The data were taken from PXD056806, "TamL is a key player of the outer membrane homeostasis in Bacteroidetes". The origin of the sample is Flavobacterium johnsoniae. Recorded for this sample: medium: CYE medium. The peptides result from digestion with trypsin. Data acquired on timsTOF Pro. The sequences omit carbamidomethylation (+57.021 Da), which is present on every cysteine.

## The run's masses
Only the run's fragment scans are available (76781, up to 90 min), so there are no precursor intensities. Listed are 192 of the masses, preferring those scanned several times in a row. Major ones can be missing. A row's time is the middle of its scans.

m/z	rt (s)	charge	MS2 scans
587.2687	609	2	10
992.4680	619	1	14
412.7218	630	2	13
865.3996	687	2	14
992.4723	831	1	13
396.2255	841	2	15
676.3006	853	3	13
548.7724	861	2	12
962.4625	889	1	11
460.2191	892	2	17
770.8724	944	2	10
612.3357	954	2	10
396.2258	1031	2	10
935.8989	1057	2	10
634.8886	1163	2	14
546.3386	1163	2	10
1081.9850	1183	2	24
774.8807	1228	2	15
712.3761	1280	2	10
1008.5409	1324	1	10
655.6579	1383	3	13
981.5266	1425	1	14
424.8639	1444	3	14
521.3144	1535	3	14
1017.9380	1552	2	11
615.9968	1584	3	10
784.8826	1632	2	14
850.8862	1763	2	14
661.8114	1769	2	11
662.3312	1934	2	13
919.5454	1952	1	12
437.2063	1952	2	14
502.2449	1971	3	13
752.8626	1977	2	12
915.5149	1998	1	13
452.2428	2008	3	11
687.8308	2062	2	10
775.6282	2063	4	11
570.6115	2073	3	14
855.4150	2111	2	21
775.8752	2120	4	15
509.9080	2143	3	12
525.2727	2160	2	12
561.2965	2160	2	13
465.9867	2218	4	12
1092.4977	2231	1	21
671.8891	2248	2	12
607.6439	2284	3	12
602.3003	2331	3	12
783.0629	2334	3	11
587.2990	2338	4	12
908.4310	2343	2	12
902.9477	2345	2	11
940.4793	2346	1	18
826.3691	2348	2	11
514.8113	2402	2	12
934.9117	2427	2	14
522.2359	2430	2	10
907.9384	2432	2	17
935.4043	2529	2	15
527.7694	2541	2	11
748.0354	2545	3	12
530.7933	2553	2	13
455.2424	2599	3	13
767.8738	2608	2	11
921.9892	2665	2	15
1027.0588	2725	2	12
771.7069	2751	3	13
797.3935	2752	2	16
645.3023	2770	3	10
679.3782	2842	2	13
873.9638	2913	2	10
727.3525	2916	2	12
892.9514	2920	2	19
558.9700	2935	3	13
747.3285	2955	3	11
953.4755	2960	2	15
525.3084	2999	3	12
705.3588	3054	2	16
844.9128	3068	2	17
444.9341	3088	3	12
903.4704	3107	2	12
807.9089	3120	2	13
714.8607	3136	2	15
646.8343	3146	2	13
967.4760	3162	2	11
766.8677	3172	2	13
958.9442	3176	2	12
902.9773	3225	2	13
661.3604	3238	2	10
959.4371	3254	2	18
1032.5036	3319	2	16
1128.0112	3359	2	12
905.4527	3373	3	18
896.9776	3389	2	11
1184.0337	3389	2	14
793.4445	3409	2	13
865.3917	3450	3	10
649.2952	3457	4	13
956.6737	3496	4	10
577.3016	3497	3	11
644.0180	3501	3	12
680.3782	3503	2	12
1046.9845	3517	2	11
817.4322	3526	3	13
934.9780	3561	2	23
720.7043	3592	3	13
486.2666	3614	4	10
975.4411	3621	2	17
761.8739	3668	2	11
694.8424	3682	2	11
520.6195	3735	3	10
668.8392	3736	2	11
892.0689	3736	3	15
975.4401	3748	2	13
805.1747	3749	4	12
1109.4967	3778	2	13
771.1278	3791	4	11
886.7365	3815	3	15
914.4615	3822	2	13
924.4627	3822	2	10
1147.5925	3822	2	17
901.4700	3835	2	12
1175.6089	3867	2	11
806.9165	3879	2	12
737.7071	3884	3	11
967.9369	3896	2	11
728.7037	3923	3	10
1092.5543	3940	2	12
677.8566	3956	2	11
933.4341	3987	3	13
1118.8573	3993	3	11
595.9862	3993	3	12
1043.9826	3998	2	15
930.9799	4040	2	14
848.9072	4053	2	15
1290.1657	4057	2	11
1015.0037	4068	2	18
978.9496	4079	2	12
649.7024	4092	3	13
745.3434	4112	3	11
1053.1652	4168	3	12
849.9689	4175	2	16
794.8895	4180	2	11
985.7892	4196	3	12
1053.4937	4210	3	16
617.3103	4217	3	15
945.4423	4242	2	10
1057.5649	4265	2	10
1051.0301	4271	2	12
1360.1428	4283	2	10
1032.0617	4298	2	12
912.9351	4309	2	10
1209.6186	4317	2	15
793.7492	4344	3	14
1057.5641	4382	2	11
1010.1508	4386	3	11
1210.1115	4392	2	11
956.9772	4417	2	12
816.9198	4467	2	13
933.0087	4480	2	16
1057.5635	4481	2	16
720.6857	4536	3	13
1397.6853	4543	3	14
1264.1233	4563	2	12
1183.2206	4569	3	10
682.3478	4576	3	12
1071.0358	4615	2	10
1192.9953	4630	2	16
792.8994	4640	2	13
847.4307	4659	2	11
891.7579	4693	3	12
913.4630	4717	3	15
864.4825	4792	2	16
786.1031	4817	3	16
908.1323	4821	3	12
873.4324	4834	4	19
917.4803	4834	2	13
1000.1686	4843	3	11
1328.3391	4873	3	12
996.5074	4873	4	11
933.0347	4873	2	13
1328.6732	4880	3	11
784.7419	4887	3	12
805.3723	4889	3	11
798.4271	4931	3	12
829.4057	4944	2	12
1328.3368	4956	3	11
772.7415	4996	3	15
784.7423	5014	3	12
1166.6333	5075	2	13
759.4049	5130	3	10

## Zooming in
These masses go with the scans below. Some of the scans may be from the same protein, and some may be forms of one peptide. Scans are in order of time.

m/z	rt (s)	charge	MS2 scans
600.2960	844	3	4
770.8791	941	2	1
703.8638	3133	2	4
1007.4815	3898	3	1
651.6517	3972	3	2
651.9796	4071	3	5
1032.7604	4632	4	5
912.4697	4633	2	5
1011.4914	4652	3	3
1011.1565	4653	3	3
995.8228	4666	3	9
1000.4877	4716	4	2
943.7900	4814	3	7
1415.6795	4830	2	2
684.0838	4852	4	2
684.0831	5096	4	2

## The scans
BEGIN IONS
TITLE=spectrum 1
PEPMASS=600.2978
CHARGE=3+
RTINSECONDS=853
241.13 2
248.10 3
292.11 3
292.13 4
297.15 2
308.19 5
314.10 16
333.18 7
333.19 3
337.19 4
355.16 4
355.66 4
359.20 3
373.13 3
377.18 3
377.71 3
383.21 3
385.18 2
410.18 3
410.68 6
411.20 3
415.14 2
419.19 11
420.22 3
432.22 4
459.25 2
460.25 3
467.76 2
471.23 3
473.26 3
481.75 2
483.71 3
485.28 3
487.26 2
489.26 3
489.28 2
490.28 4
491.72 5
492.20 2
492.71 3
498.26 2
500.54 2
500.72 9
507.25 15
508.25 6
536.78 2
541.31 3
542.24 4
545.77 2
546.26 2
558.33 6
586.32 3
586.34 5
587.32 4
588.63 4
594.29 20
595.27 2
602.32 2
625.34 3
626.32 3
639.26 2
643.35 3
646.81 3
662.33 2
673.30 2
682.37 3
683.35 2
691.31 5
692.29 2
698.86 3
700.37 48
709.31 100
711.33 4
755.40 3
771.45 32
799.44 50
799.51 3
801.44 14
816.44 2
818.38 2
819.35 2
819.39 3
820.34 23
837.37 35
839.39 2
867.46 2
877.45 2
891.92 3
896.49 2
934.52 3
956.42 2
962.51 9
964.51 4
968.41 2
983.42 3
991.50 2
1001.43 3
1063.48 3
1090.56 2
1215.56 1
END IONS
Peak assignments: 333.19 -> y3 +TGR | 420.22 -> y4 +S | 507.25 -> y5 +S | 594.29 -> y6 +S | 709.31 -> y7 +N(+0.98) | 355.16 -> y7^2 | 837.37 -> y8 +Q | 419.19 -> y8^2 | 500.72 -> y9^2 +Y | 359.20 -> b3 +TRT | 487.26 -> b4 +Q | 643.35 -> b6 +VG | 700.37 -> b7 +G | 799.44 -> b8 +V | 962.51 -> b9 +Y | 481.75 -> b9^2 | 1090.56 -> b10 +Q | 646.81 -> b12^2 +N(+0.98)S | 691.31 -> y7-18 | 692.29 -> y7-17 | 819.35 -> y8-18 | 820.34 -> y8-17 | 410.18 -> y8-18^2 | 410.68 -> y8-17^2 | 983.42 -> y9-17 | 491.72 -> y9-18^2 | 492.20 -> y9-17^2 | 241.13 -> b2-17 | 625.34 -> b6-18 | 626.32 -> b6-17 | 682.37 -> b7-18 | 683.35 -> b7-17 | 536.78 -> b10-18^2 | 771.45 -> a8 | 292.13 -> int. YQ | 377.18 -> int. GGVY | 485.28 -> int. RTQV | 492.71 -> y9-17^2+i
Ranking:
1) TRTQVGGVYQN(+0.98)SSSTGR (fairly high, 95%)
From: SusC-like TonB-dependent receptor (Fjoh_0736, A5FLZ8)

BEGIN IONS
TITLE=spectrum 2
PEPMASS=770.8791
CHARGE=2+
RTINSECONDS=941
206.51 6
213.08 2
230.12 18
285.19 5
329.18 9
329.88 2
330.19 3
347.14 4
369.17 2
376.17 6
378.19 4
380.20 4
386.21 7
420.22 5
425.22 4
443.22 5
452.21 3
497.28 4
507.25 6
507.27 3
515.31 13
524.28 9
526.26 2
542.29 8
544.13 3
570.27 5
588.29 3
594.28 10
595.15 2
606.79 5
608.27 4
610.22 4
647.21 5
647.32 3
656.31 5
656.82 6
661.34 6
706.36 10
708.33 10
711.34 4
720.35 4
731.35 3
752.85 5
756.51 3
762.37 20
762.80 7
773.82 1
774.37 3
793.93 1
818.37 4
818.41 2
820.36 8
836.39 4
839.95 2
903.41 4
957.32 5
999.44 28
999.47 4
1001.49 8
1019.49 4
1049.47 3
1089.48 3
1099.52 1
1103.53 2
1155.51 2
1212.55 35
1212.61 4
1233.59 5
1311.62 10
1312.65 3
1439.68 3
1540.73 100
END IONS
Compared with scan 1, this peptide measures about 258.13 Da lighter. Shared peaks include scan 1's y4, y5 and y6.
Peak assignments: 420.22 -> y4 | 507.25 -> y5 +S | 594.28 -> y6 +S | 708.33 -> y7 +N | 836.39 -> y8 +Q | 999.44 -> y9 +Y | 1212.55 -> y12 +GGV | 606.79 -> y12^2 | 1311.62 -> y13 +V | 656.31 -> y13^2 | 1439.68 -> y14 +Q | 720.35 -> y14^2 | 230.12 -> b2 +TQ | 329.18 -> b3 +V | 386.21 -> b4 +G | 443.22 -> b5 +G | 542.29 -> b6 +V | 818.37 -> y8-18 | 647.32 -> y13-18^2 | 711.34 -> y14-18^2 | 369.17 -> b4-17 | 425.22 -> b5-18 | 524.28 -> b6-18 | 1103.53 -> b11-18 | 1540.73 -> precursor
Ranking:
1) TQVGGVYQNSSSTGR (fairly high, 90%)
From: SusC-like TonB-dependent receptor (Fjoh_0736, A5FLZ8)

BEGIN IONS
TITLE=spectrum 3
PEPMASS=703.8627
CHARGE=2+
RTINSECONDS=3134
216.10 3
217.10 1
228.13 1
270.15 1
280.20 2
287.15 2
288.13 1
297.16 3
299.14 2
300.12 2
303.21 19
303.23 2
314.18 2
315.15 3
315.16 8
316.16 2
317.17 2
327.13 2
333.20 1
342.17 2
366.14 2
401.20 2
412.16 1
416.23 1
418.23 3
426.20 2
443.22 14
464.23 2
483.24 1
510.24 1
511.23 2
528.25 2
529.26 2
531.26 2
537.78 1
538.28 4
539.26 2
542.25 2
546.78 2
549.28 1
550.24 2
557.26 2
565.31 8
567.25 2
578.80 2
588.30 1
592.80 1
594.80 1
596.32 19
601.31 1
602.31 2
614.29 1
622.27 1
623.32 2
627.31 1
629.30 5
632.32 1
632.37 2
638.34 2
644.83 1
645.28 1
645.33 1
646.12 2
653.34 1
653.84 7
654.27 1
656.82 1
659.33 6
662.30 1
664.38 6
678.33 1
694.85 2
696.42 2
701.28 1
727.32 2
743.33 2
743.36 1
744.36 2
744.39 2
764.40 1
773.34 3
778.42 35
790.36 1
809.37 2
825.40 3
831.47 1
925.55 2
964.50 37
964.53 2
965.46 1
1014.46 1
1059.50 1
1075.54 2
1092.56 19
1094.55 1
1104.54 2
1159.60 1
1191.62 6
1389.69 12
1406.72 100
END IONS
Peak assignments: 303.21 -> y2 +KR | 418.23 -> y3 +D | 565.31 -> y4 +F | 664.38 -> y5 +V | 778.42 -> y6 +N | 964.50 -> y7 +W | 1092.56 -> y8 +Q | 546.78 -> y8^2 | 1191.62 -> y9 +V | 596.32 -> y9^2 | 653.34 -> y10^2 +N | 216.10 -> b2 +TN | 315.16 -> b3 +V | 443.22 -> b4 +Q | 629.30 -> b5 +W | 743.36 -> b6 +N | 1075.54 -> y8-17 | 537.78 -> y8-18^2 | 538.28 -> y8-17^2 | 644.83 -> y10-17^2 | 297.16 -> b3-18 | 426.20 -> b4-17 | 825.40 -> b7-17 | 694.85 -> precursor-18^2 | 1406.72 -> precursor | 287.15 -> int. QW-28 | 315.15 -> int. QW | 528.25 -> int. NVQW
Ranking:
1) TNVQWNVFDKR (high, 99%)
From: SusC-like TonB-dependent receptor (Fjoh_0736, A5FLZ8)

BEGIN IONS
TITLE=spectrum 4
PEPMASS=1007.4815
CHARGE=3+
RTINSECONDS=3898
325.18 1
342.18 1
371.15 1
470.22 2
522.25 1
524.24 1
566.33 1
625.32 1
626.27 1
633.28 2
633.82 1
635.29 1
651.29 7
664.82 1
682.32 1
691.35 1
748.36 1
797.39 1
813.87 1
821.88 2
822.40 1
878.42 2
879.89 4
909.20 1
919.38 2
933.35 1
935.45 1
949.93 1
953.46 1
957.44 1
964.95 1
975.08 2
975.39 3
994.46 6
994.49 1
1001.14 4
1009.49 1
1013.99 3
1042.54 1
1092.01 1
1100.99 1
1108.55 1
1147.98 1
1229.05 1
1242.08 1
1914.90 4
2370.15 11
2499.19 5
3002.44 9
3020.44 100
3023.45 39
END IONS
Peak assignments: 822.40 -> y6 | 994.46 -> y8 +N(+0.98)G | 2370.15 -> y20 | 2499.19 -> y21 +E | 522.25 -> b5 | 651.29 -> b6 +E | 748.36 -> b7 +P | 633.82 -> b11^2 | 957.44 -> b17^2 | 1013.99 -> b18^2 +L | 633.28 -> b6-18 | 682.32 -> b12-17^2 | 3020.44 -> precursor
Ranking:
1) YGSLTEPNIKYNPDTGYLN(+0.98)GEQYNIR (medium, 80%)
From: SusC-like TonB-dependent receptor (Fjoh_0736, A5FLZ8), if the peptide is right

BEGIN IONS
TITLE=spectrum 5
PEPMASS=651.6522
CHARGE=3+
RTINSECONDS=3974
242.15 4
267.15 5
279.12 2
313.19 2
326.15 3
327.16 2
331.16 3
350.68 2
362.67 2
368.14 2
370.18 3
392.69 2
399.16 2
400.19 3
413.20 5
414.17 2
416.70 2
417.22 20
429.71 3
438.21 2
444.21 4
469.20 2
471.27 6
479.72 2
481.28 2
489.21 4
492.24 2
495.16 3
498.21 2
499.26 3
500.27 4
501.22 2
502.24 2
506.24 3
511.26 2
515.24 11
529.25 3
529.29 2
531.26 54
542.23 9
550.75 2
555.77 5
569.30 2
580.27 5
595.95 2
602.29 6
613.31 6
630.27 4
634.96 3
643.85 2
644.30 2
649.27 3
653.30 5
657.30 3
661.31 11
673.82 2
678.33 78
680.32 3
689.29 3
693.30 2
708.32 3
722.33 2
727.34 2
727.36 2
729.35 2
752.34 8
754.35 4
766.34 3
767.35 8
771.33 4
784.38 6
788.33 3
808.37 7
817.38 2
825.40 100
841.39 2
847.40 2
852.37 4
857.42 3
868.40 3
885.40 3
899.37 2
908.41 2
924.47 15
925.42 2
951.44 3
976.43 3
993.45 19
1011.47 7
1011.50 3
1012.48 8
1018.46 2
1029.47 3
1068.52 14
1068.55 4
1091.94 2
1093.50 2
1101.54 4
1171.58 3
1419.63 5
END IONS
Peak assignments: 417.22 -> y4 | 531.26 -> y5 +N | 678.33 -> y6 +F | 825.40 -> y7 +F | 413.20 -> y7^2 | 924.47 -> y8 +V | 1011.50 -> y9 +S | 1068.52 -> y10 +G | 242.15 -> b2 +IQ | 313.19 -> b3 +A | 499.26 -> b4 +W | 613.31 -> b5 +N | 727.36 -> b6 +N | 784.38 -> b7 +G | 1029.47 -> b10 +TGS | 400.19 -> y4-17 | 661.31 -> y6-17 | 331.16 -> y6-17^2 | 808.37 -> y7-17 | 847.40 -> y16-18^2 | 767.35 -> b7-17 | 868.40 -> b8-17 | 925.42 -> b9-17 | 1011.47 -> b10-18 | 471.27 -> a4 | 1012.48 -> b10-18+i
Ranking:
1) IQAWNNGTGSVFFNGANR (high, 99%)
From: SusC-like TonB-dependent receptor (Fjoh_0736, A5FLZ8)

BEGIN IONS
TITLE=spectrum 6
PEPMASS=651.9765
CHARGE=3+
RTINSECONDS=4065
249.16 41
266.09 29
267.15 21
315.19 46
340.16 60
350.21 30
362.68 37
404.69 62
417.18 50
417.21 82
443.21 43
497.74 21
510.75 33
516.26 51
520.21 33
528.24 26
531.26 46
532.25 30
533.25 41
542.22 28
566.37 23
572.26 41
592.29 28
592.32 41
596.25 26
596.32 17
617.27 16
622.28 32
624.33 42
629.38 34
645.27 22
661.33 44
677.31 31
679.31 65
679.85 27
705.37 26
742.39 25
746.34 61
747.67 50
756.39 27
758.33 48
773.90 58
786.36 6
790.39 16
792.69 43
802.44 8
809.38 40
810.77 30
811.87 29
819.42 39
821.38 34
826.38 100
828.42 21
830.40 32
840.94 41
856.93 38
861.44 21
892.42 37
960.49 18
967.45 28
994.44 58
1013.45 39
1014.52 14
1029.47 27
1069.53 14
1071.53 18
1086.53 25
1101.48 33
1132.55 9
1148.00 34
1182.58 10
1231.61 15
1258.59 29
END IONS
Relative to scan 5, this peptide measures about 0.97 Da heavier. Recurring here: scan 5's b10 and y4. Shifted by that mass: scan 5's y5 to 532.25, y6 to 679.31, y7 to 826.38.
Peak assignments: 417.21 -> y4 | 532.25 -> y5 +N(+0.98) | 679.31 -> y6 +F | 340.16 -> y6^2 | 826.38 -> y7 +F | 821.38 -> y15^2 | 1029.47 -> b10 | 497.74 -> y9-18^2 | 1258.59 -> b12-17
Ranking:
1) IQAWNNGTGSVFFN(+0.98)GANR (medium, 80%)
From: SusC-like TonB-dependent receptor (Fjoh_0736, A5FLZ8), if the peptide is right

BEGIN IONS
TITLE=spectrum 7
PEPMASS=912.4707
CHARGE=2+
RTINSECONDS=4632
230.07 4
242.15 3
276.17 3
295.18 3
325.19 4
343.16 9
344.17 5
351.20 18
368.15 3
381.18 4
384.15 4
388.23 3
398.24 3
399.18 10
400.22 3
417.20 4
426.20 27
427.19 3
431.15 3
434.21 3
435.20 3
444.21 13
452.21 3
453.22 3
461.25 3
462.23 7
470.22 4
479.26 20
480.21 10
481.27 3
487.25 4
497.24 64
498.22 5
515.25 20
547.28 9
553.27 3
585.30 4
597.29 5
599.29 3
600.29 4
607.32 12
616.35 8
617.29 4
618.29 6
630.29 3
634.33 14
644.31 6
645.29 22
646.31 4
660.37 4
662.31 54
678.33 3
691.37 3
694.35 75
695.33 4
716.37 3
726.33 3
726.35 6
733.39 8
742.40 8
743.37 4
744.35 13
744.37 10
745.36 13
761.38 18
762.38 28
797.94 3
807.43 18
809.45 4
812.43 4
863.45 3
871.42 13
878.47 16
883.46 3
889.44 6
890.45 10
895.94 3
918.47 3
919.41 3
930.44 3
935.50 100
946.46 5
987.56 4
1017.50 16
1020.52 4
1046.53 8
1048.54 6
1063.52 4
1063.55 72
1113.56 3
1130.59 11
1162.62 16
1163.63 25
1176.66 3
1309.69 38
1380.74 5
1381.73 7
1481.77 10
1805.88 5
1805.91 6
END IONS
Peak assignments: 351.20 -> y3 +GFK | 479.26 -> y4 +Q | 607.32 -> y5 +Q | 694.35 -> y6 +S | 807.43 -> y7 +I | 878.47 -> y8 +A | 935.50 -> y9 +G | 1063.55 -> y10 +Q | 1162.62 -> y11 +V | 1309.69 -> y12 +F | 1380.74 -> y13 +A | 1481.77 -> y14 +T | 797.94 -> y15^2 +L | 343.16 -> b3 +NDL | 444.21 -> b4 +T | 515.25 -> b5 +A | 662.31 -> b6 +F | 761.38 -> b7 +V | 889.44 -> b8 +Q | 946.46 -> b9 +G | 1017.50 -> b10 +A | 1130.59 -> b11 +I | 461.25 -> y4-18 | 462.23 -> y4-17 | 918.47 -> y9-17 | 1046.53 -> y10-17 | 426.20 -> b4-18 | 427.19 -> b4-17 | 497.24 -> b5-18 | 498.22 -> b5-17 | 644.31 -> b6-18 | 645.29 -> b6-17 | 743.37 -> b7-18 | 744.35 -> b7-17 | 871.42 -> b8-18 | 1113.56 -> b11-17 | 487.25 -> a5 | 242.15 -> int. GAI
Ranking:
1) NDLTAFVQGAISQQGFK (low, 50%)
2) DNLTAFVQGAISQQGFK (low, 40%)
The fragments do not clearly separate these candidates.

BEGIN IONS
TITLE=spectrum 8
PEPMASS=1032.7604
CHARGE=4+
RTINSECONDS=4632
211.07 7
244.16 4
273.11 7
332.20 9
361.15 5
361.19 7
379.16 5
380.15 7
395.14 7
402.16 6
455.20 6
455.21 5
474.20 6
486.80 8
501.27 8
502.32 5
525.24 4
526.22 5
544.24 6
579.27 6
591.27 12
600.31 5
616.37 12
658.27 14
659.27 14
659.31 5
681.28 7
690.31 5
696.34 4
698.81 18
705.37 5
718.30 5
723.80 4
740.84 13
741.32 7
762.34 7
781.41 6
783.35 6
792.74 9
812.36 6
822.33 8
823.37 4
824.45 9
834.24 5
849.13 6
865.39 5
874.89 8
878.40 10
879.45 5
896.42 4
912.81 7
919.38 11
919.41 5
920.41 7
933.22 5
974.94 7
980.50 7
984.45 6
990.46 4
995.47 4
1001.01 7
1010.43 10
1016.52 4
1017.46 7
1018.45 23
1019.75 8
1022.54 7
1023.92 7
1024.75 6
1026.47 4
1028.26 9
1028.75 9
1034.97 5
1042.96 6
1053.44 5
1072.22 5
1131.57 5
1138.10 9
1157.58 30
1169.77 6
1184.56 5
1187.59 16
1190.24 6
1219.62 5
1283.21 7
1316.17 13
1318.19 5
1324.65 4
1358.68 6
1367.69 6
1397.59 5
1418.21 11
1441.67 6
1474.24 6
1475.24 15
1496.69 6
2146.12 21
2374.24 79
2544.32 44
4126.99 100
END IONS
Peak assignments: 616.37 -> y5 | 1022.54 -> y18^2 | 2374.24 -> y21 +TQT | 1187.59 -> y21^2 | 2544.32 -> y23 +GI | 1316.17 -> y24^2 +S | 1474.24 -> y27^2 +NTT | 402.16 -> b5 | 544.24 -> b7 +AA | 659.27 -> b8 +D | 919.38 -> b10 +PY | 1018.45 -> b11 +V | 455.20 -> b6-18 | 526.22 -> b7-18 | 1028.26 -> precursor-18^4 | 379.16 -> int. YNT
Ranking:
1) TGAGN(+0.98)AADPYVYNTTSGITQTSSINSHDWFGALINLNKK (fairly high, 85%)
From: SusC-like TonB-dependent receptor (Fjoh_0736, A5FLZ8)

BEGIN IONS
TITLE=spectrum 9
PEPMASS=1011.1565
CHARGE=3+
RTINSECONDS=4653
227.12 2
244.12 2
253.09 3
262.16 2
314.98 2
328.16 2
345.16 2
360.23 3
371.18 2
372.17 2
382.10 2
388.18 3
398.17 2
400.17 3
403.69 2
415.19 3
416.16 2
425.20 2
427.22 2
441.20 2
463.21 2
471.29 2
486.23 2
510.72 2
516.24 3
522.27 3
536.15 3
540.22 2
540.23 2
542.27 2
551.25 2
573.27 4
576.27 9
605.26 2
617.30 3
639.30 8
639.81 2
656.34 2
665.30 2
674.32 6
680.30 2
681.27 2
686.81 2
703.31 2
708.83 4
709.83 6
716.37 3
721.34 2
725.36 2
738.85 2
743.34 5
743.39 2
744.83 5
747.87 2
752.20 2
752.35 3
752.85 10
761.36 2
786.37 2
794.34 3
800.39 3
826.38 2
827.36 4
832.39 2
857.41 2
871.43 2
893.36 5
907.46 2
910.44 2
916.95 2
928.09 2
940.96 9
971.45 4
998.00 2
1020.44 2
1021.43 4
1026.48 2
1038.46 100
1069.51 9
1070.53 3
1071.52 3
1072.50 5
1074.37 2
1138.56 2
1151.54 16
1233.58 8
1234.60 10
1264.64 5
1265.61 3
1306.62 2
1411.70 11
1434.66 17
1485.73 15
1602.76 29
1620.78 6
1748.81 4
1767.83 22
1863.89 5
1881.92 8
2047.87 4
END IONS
Peak assignments: 425.20 -> y3 +YDK | 540.23 -> y4 +D | 639.30 -> y5 +V | 827.36 -> y7 +GM | 1038.46 -> y9 +PN | 1151.54 -> y10 +L | 576.27 -> y10^2 | 1264.64 -> y11 +L | 1411.70 -> y12 +F | 415.19 -> b6 | 516.24 -> b7 +T | 573.27 -> b8 +G | 800.39 -> b11 +GIG | 857.41 -> b12 +G | 971.45 -> b13 +N | 1070.53 -> b14 +V | 1233.58 -> b15 +Y | 1434.66 -> b17 +NS | 1620.78 -> b19 +SV | 1767.83 -> b20 +F | 1020.44 -> y9-18 | 1021.43 -> y9-17 | 510.72 -> y9-18^2 | 725.36 -> b10-18 | 1602.76 -> b19-18 | 1863.89 -> b21-17 | 328.16 -> int. GGNV | 360.23 -> int. VFL | 388.18 -> int. NSSV | 400.17 -> int. PNGM
Ranking:
1) GAGASATGGIGGNVYNSSVFLLPNGMVDYDK (high, 99%)
From: SusC-like TonB-dependent receptor (Fjoh_0736, A5FLZ8)

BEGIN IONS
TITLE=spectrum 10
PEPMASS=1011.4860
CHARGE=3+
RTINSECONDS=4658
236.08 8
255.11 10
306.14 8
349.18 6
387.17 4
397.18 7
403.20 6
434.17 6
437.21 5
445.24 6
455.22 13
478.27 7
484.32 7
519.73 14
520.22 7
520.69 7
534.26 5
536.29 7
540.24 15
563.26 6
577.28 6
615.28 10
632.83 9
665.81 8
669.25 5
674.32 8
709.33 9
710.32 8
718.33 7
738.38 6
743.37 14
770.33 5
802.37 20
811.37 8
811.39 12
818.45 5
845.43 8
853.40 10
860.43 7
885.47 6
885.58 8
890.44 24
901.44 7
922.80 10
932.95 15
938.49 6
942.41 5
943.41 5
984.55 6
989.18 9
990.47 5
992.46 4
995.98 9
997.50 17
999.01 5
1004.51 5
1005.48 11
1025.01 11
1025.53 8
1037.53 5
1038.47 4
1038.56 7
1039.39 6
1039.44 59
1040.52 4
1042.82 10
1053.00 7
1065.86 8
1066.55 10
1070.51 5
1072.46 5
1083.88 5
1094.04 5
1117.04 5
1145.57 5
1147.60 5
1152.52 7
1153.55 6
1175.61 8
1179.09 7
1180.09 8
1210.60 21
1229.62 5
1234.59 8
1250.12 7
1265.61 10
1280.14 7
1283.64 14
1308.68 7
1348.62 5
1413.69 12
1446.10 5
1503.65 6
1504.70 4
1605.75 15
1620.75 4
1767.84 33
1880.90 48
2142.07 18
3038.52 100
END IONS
Compared with scan 9, the neutral mass is about 0.99 Da heavier. Shared peaks include that scan's b14, b19, b20 and y4. Shifted by that mass: scan 9's y9 to 1039.44, y10 to 1152.52, y11 to 1265.61.
Peak assignments: 540.24 -> y4 | 770.33 -> y6 +MV | 1039.44 -> y9 +PN(+0.98)G | 520.22 -> y9^2 | 1152.52 -> y10 +L | 1265.61 -> y11 +L | 1117.04 -> y20^2 | 743.37 -> b10 | 1070.51 -> b14 | 1620.75 -> b19 | 1767.84 -> b20 +F | 1880.90 -> b21 +L | 1250.12 -> y24-18^2 | 397.18 -> b6-18 | 1503.65 -> b18-18 | 1005.48 -> precursor-18^3
Ranking:
1) GAGASATGGIGGNVYNSSVFLLPN(+0.98)GMVDYDK (medium, 75%)
From: SusC-like TonB-dependent receptor (Fjoh_0736, A5FLZ8), if the peptide is right

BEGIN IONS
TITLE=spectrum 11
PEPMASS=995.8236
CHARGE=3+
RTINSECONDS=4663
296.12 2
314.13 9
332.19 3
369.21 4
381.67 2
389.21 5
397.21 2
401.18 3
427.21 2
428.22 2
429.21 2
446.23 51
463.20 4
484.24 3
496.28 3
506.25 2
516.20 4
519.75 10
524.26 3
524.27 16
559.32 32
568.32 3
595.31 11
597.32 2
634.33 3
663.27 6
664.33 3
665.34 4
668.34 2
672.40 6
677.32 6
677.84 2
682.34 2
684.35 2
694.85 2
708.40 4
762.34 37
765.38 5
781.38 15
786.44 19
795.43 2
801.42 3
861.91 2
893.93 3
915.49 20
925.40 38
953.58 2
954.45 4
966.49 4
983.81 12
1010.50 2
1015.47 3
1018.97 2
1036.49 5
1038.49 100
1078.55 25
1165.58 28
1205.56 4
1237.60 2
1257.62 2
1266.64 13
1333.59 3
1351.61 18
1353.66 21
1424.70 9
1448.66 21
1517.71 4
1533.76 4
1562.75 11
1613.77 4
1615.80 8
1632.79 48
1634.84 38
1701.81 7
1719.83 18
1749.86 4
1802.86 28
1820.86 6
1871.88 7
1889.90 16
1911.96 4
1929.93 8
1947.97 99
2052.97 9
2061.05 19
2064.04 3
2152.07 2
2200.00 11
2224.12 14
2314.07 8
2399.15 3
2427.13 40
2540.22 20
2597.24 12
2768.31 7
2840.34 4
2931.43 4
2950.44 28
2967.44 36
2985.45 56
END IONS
Peak assignments: 332.19 -> y3 +NAK | 389.21 -> y4 +G | 446.23 -> y5 +G | 559.32 -> y6 +L | 672.40 -> y7 +I | 786.44 -> y8 +N | 915.49 -> y9 +E | 1078.55 -> y10 +Y | 1165.58 -> y11 +S | 1266.64 -> y12 +T | 1353.66 -> y13 +S | 1424.70 -> y14 +A | 1634.84 -> y16 +PL | 1749.86 -> y17 +D | 1947.97 -> y19 +PT | 2061.05 -> y20 +L | 2224.12 -> y21 +Y | 401.18 -> b3 +RED | 516.20 -> b4 +D | 663.27 -> b5 +F | 762.34 -> b6 +V | 381.67 -> b6^2 | 925.40 -> b7 +Y | 463.20 -> b7^2 | 1038.49 -> b8 +L | 519.75 -> b8^2 | 1351.61 -> b11 +PTD | 1448.66 -> b12 +P | 781.38 -> b13^2 +L | 1632.79 -> b14 +A | 1719.83 -> b15 +S | 1820.86 -> b16 +T | 954.45 -> b17^2 +S | 2200.00 -> b19 +YE | 2314.07 -> b20 +N | 2427.13 -> b21 +I | 2540.22 -> b22 +L | 2597.24 -> b23 +G | 2768.31 -> b25 +GN | 429.21 -> y5-17 | 668.34 -> y13-18^2 | 1929.93 -> y19-18 | 1333.59 -> b11-18 | 1701.81 -> b15-18 | 1802.86 -> b16-18 | 1889.90 -> b17-18 | 2052.97 -> b18-18 | 1205.56 -> b21-17^2 | 2399.15 -> a21 | 2985.45 -> precursor | 296.12 -> int. PTD-18 | 314.13 -> int. PTD | 369.21 -> int. PLAS | 397.21 -> int. DPLA | 524.27 -> int. PTDPL | 595.31 -> int. PTDPLA
Ranking:
1) REDDFVYLPTDPLASTSYENILGGNAK (high, 99%)
From: SusC-like TonB-dependent receptor (Fjoh_0736, A5FLZ8)

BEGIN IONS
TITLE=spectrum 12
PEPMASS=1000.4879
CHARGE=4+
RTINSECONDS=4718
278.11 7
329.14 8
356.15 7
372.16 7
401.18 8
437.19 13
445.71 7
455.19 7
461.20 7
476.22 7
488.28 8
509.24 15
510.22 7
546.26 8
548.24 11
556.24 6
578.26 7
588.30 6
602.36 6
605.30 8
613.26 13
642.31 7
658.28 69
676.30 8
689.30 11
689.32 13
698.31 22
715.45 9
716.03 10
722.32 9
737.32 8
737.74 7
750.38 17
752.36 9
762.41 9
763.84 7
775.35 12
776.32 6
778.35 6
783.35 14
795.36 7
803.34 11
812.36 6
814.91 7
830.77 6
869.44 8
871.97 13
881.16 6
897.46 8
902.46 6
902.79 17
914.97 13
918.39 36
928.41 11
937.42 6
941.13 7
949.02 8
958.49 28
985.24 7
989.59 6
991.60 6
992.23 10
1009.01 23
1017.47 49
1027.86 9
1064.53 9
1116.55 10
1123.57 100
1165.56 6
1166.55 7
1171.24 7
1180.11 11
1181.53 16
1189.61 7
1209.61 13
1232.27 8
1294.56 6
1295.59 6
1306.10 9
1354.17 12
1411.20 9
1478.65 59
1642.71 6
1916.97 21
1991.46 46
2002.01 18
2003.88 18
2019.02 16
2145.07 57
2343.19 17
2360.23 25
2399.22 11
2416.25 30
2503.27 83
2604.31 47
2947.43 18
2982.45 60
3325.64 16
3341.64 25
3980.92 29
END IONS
Peak assignments: 488.28 -> y4 | 989.59 -> y9 | 814.91 -> y14^2 | 914.97 -> y16^2 +SI | 958.49 -> y17^2 +S | 1009.01 -> y18^2 +T | 2145.07 -> y19 +Q | 1123.57 -> y20^2 +T | 1180.11 -> y21^2 +I | 2416.25 -> y22 +G | 2503.27 -> y23 +S | 2604.31 -> y24 +T | 902.46 -> y25^3 +T | 2982.45 -> y27 +YN | 1027.86 -> y28^3 +V | 3341.64 -> y30 +PY | 401.18 -> b5 | 658.28 -> b8 +AAD | 918.39 -> b10 +PY | 1017.47 -> b11 +V | 1294.56 -> b13 +YN | 1064.53 -> y19-17^2 | 2399.22 -> y22-17 | 455.19 -> b6-17 | 737.32 -> b9-18 | 1478.65 -> b15-18 | 372.16 -> int. NAAD | 902.79 -> y25^3+i
Ranking:
1) TGAGNAADPYVYNTTSGITQTSSINSHDWFGALINLNK (fairly high, 90%)
From: SusC-like TonB-dependent receptor (Fjoh_0736, A5FLZ8)

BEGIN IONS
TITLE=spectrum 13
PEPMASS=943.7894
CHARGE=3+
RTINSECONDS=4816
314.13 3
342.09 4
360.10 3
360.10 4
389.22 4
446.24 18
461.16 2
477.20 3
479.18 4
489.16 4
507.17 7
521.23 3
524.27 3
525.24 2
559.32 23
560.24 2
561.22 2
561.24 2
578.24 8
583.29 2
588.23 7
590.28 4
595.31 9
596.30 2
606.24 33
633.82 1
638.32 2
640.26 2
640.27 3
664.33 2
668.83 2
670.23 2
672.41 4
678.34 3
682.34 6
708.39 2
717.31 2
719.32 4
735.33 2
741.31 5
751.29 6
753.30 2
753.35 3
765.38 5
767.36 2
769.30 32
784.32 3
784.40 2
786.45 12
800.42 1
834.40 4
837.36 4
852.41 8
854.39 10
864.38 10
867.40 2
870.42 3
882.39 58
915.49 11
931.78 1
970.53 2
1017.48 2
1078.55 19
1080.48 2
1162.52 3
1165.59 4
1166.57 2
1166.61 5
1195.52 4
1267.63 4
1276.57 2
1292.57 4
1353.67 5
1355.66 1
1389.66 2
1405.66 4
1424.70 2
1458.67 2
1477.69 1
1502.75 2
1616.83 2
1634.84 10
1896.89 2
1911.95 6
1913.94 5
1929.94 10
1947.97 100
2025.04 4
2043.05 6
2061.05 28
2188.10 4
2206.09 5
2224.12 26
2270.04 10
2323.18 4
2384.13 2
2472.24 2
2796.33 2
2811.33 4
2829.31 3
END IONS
Compared with scan 11, this peptide measures about 156.10 Da lighter. The peaks in common include that scan's y10, y11, y13, y14, y16, y19, y20 and y21. Shifted by that mass: that scan's b4 to 360.10 (b3 here), b5 to 507.17 (b4 here), b6 to 606.24 (b5 here), b7 to 769.30 (b6 here), b8 to 882.39 (b7 here).
Peak assignments: 389.22 -> y4 | 446.24 -> y5 +G | 559.32 -> y6 +L | 672.41 -> y7 +I | 786.45 -> y8 +N | 915.49 -> y9 +E | 1078.55 -> y10 +Y | 1165.59 -> y11 +S | 583.29 -> y11^2 | 633.82 -> y12^2 +T | 1353.67 -> y13 +S | 1424.70 -> y14 +A | 1634.84 -> y16 +PL | 1947.97 -> y19 +PTD | 2061.05 -> y20 +L | 2224.12 -> y21 +Y | 2323.18 -> y22 +V | 360.10 -> b3 +EDD | 507.17 -> b4 +F | 606.24 -> b5 +V | 769.30 -> b6 +Y | 882.39 -> b7 +L | 1195.52 -> b10 +PTD | 1292.57 -> b11 +P | 1405.66 -> b12 +L | 2384.13 -> b21 | 668.83 -> y13-17^2 | 1616.83 -> y16-18 | 1929.94 -> y19-18 | 2043.05 -> y20-18 | 2206.09 -> y21-18 | 342.09 -> b3-18 | 489.16 -> b4-18 | 588.23 -> b5-18 | 751.29 -> b6-18 | 864.38 -> b7-18 | 1458.67 -> b13-18 | 479.18 -> a4 | 578.24 -> a5 | 741.31 -> a6 | 854.39 -> a7 | 314.13 -> int. PTD | 477.20 -> int. DDFV | 524.27 -> int. PTDPL | 525.24 -> int. DFVY | 595.31 -> int. PTDPLA
Ranking:
1) EDDFVYLPTDPLASTSYENILGGNAK (high, 99%)
From: SusC-like TonB-dependent receptor (Fjoh_0736, A5FLZ8)

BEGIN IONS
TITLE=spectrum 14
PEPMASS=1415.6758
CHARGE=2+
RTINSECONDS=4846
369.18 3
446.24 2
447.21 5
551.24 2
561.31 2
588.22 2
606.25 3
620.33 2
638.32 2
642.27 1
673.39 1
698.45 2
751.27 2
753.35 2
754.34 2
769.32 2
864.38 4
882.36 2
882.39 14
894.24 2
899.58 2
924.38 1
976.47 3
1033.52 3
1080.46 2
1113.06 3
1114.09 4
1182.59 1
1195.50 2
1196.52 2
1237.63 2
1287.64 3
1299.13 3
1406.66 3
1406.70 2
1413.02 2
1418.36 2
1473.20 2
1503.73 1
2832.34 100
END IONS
Peak assignments: nothing assigned
Ranking: none found

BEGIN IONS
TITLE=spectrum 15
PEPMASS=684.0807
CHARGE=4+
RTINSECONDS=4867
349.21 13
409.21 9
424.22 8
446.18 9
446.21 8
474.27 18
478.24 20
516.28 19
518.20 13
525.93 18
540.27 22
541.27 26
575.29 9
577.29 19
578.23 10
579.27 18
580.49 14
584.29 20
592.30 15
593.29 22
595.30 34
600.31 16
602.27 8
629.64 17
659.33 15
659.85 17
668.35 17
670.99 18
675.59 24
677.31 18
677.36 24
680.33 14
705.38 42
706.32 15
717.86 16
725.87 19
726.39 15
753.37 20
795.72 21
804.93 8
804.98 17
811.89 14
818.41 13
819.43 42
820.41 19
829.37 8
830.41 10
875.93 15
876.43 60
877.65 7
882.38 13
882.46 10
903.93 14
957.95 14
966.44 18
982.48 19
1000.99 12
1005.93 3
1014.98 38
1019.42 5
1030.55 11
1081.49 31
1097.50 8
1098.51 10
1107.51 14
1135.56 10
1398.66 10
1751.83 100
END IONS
Peak assignments: 349.21 -> y3 +TTK | 592.30 -> y5 +NE | 705.38 -> y6 +I | 819.43 -> y7 +N | 982.48 -> y8 +Y | 1097.50 -> y9 +D | 706.32 -> b5 | 1030.55 -> b8 +KPV | 668.35 -> b11^2 +ASF | 725.87 -> b12^2 +N(+0.98) | 1751.83 -> b14 +WD | 957.95 -> b15^2 +Y | 1014.98 -> b16^2 +N | 795.72 -> b19^3 +INE | 409.21 -> b6-17^2 | 659.33 -> b11-18^2 | 1098.51 -> y9+i
Ranking:
1) KNYYHKPVASFN(+0.98)WDYNINETTK (low, 40%)
2) KNYYHKPVASFNWDYN(+0.98)INETTK (very low, 20%)
3) KN(+0.98)YYHKPVASFNWDYNINETTK (very low, 10%)
4) KNYYHKPVASFNWDYNINETTK via the M+1 peak (very low, 5%)
From: SusC-like TonB-dependent receptor (Fjoh_0736, A5FLZ8), if the peptide is right

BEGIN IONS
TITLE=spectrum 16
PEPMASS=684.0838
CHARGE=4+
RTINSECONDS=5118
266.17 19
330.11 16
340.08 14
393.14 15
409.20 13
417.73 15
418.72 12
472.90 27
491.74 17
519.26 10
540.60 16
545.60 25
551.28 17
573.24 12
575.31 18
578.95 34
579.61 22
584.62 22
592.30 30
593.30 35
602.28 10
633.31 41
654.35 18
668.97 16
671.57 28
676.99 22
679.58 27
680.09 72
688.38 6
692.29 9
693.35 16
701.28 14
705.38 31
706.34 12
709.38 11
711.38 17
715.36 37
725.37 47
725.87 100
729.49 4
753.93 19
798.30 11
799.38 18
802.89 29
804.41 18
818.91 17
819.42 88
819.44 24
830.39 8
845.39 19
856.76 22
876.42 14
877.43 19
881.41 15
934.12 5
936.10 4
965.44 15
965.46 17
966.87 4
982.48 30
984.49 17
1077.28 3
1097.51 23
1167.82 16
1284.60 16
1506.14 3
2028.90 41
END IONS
Peak assignments: 592.30 -> y5 | 705.38 -> y6 +I | 819.42 -> y7 +N | 982.48 -> y8 +Y | 491.74 -> y8^2 | 1097.51 -> y9 +D | 706.34 -> b5 | 551.28 -> b9^2 | 725.37 -> b12^2 +SFN | 965.46 -> y8-17 | 633.31 -> y10-18^2 | 409.20 -> b6-17^2 | 1284.60 -> b21-18^2 | 679.58 -> precursor-17^4 | 393.14 -> int. DYN | 593.30 -> y5+i | 725.87 -> b12^2+i
Ranking:
1) KNYYHKPVASFNWDYNINETTK via the M+1 peak (low, 50%)
2) KNYYHKPVASFN(+0.98)WDYNINETTK (very low, 25%)
3) KN(+0.98)YYHKPVASFNWDYNINETTK (very low, 5%)
From: SusC-like TonB-dependent receptor (Fjoh_0736, A5FLZ8)

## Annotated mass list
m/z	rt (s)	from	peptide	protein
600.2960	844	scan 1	TRTQVGGVYQN(+0.98)SSSTGR	SusC-like TonB-dependent receptor (A5FLZ8)
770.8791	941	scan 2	TQVGGVYQNSSSTGR	SusC-like TonB-dependent receptor (A5FLZ8)
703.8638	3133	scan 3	TNVQWNVFDKR	SusC-like TonB-dependent receptor (A5FLZ8)
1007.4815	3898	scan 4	YGSLTEPNIKYNPDTGYLN(+0.98)GEQYNIR (uncertain)	SusC-like TonB-dependent receptor (A5FLZ8), if the peptide is right
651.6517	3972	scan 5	IQAWNNGTGSVFFNGANR	SusC-like TonB-dependent receptor (A5FLZ8)
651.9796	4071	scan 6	IQAWNNGTGSVFFN(+0.98)GANR (uncertain)	SusC-like TonB-dependent receptor (A5FLZ8), if the peptide is right
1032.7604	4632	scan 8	TGAGN(+0.98)AADPYVYNTTSGITQTSSINSHDWFGALINLNKK	SusC-like TonB-dependent receptor (A5FLZ8)
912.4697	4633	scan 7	NDLTAFVQGAISQQGFK (uncertain)	-
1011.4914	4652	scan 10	GAGASATGGIGGNVYNSSVFLLPN(+0.98)GMVDYDK (uncertain)	SusC-like TonB-dependent receptor (A5FLZ8), if the peptide is right
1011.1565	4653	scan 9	GAGASATGGIGGNVYNSSVFLLPNGMVDYDK	SusC-like TonB-dependent receptor (A5FLZ8)
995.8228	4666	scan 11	REDDFVYLPTDPLASTSYENILGGNAK	SusC-like TonB-dependent receptor (A5FLZ8)
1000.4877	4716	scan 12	TGAGNAADPYVYNTTSGITQTSSINSHDWFGALINLNK	SusC-like TonB-dependent receptor (A5FLZ8)
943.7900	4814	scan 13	EDDFVYLPTDPLASTSYENILGGNAK	SusC-like TonB-dependent receptor (A5FLZ8)
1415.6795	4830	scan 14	unknown	-
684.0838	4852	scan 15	KNYYHKPVASFN(+0.98)WDYNINETTK (only a guess)	SusC-like TonB-dependent receptor (A5FLZ8), if the peptide is right
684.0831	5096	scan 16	KNYYHKPVASFNWDYNINETTK via the M+1 peak (modification uncertain)	SusC-like TonB-dependent receptor (A5FLZ8)

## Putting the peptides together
- Scans 1, 2, 3, 5, 8, 9, 11, 12, 13 and 16: 10 peptides of SusC-like TonB-dependent receptor (Fjoh_0736, A5FLZ8). These scans cover residues 362-383, 395-499, 553-563 and 607-633 of its 942 residues. Scans 4, 6, 10 and 15 may belong here too.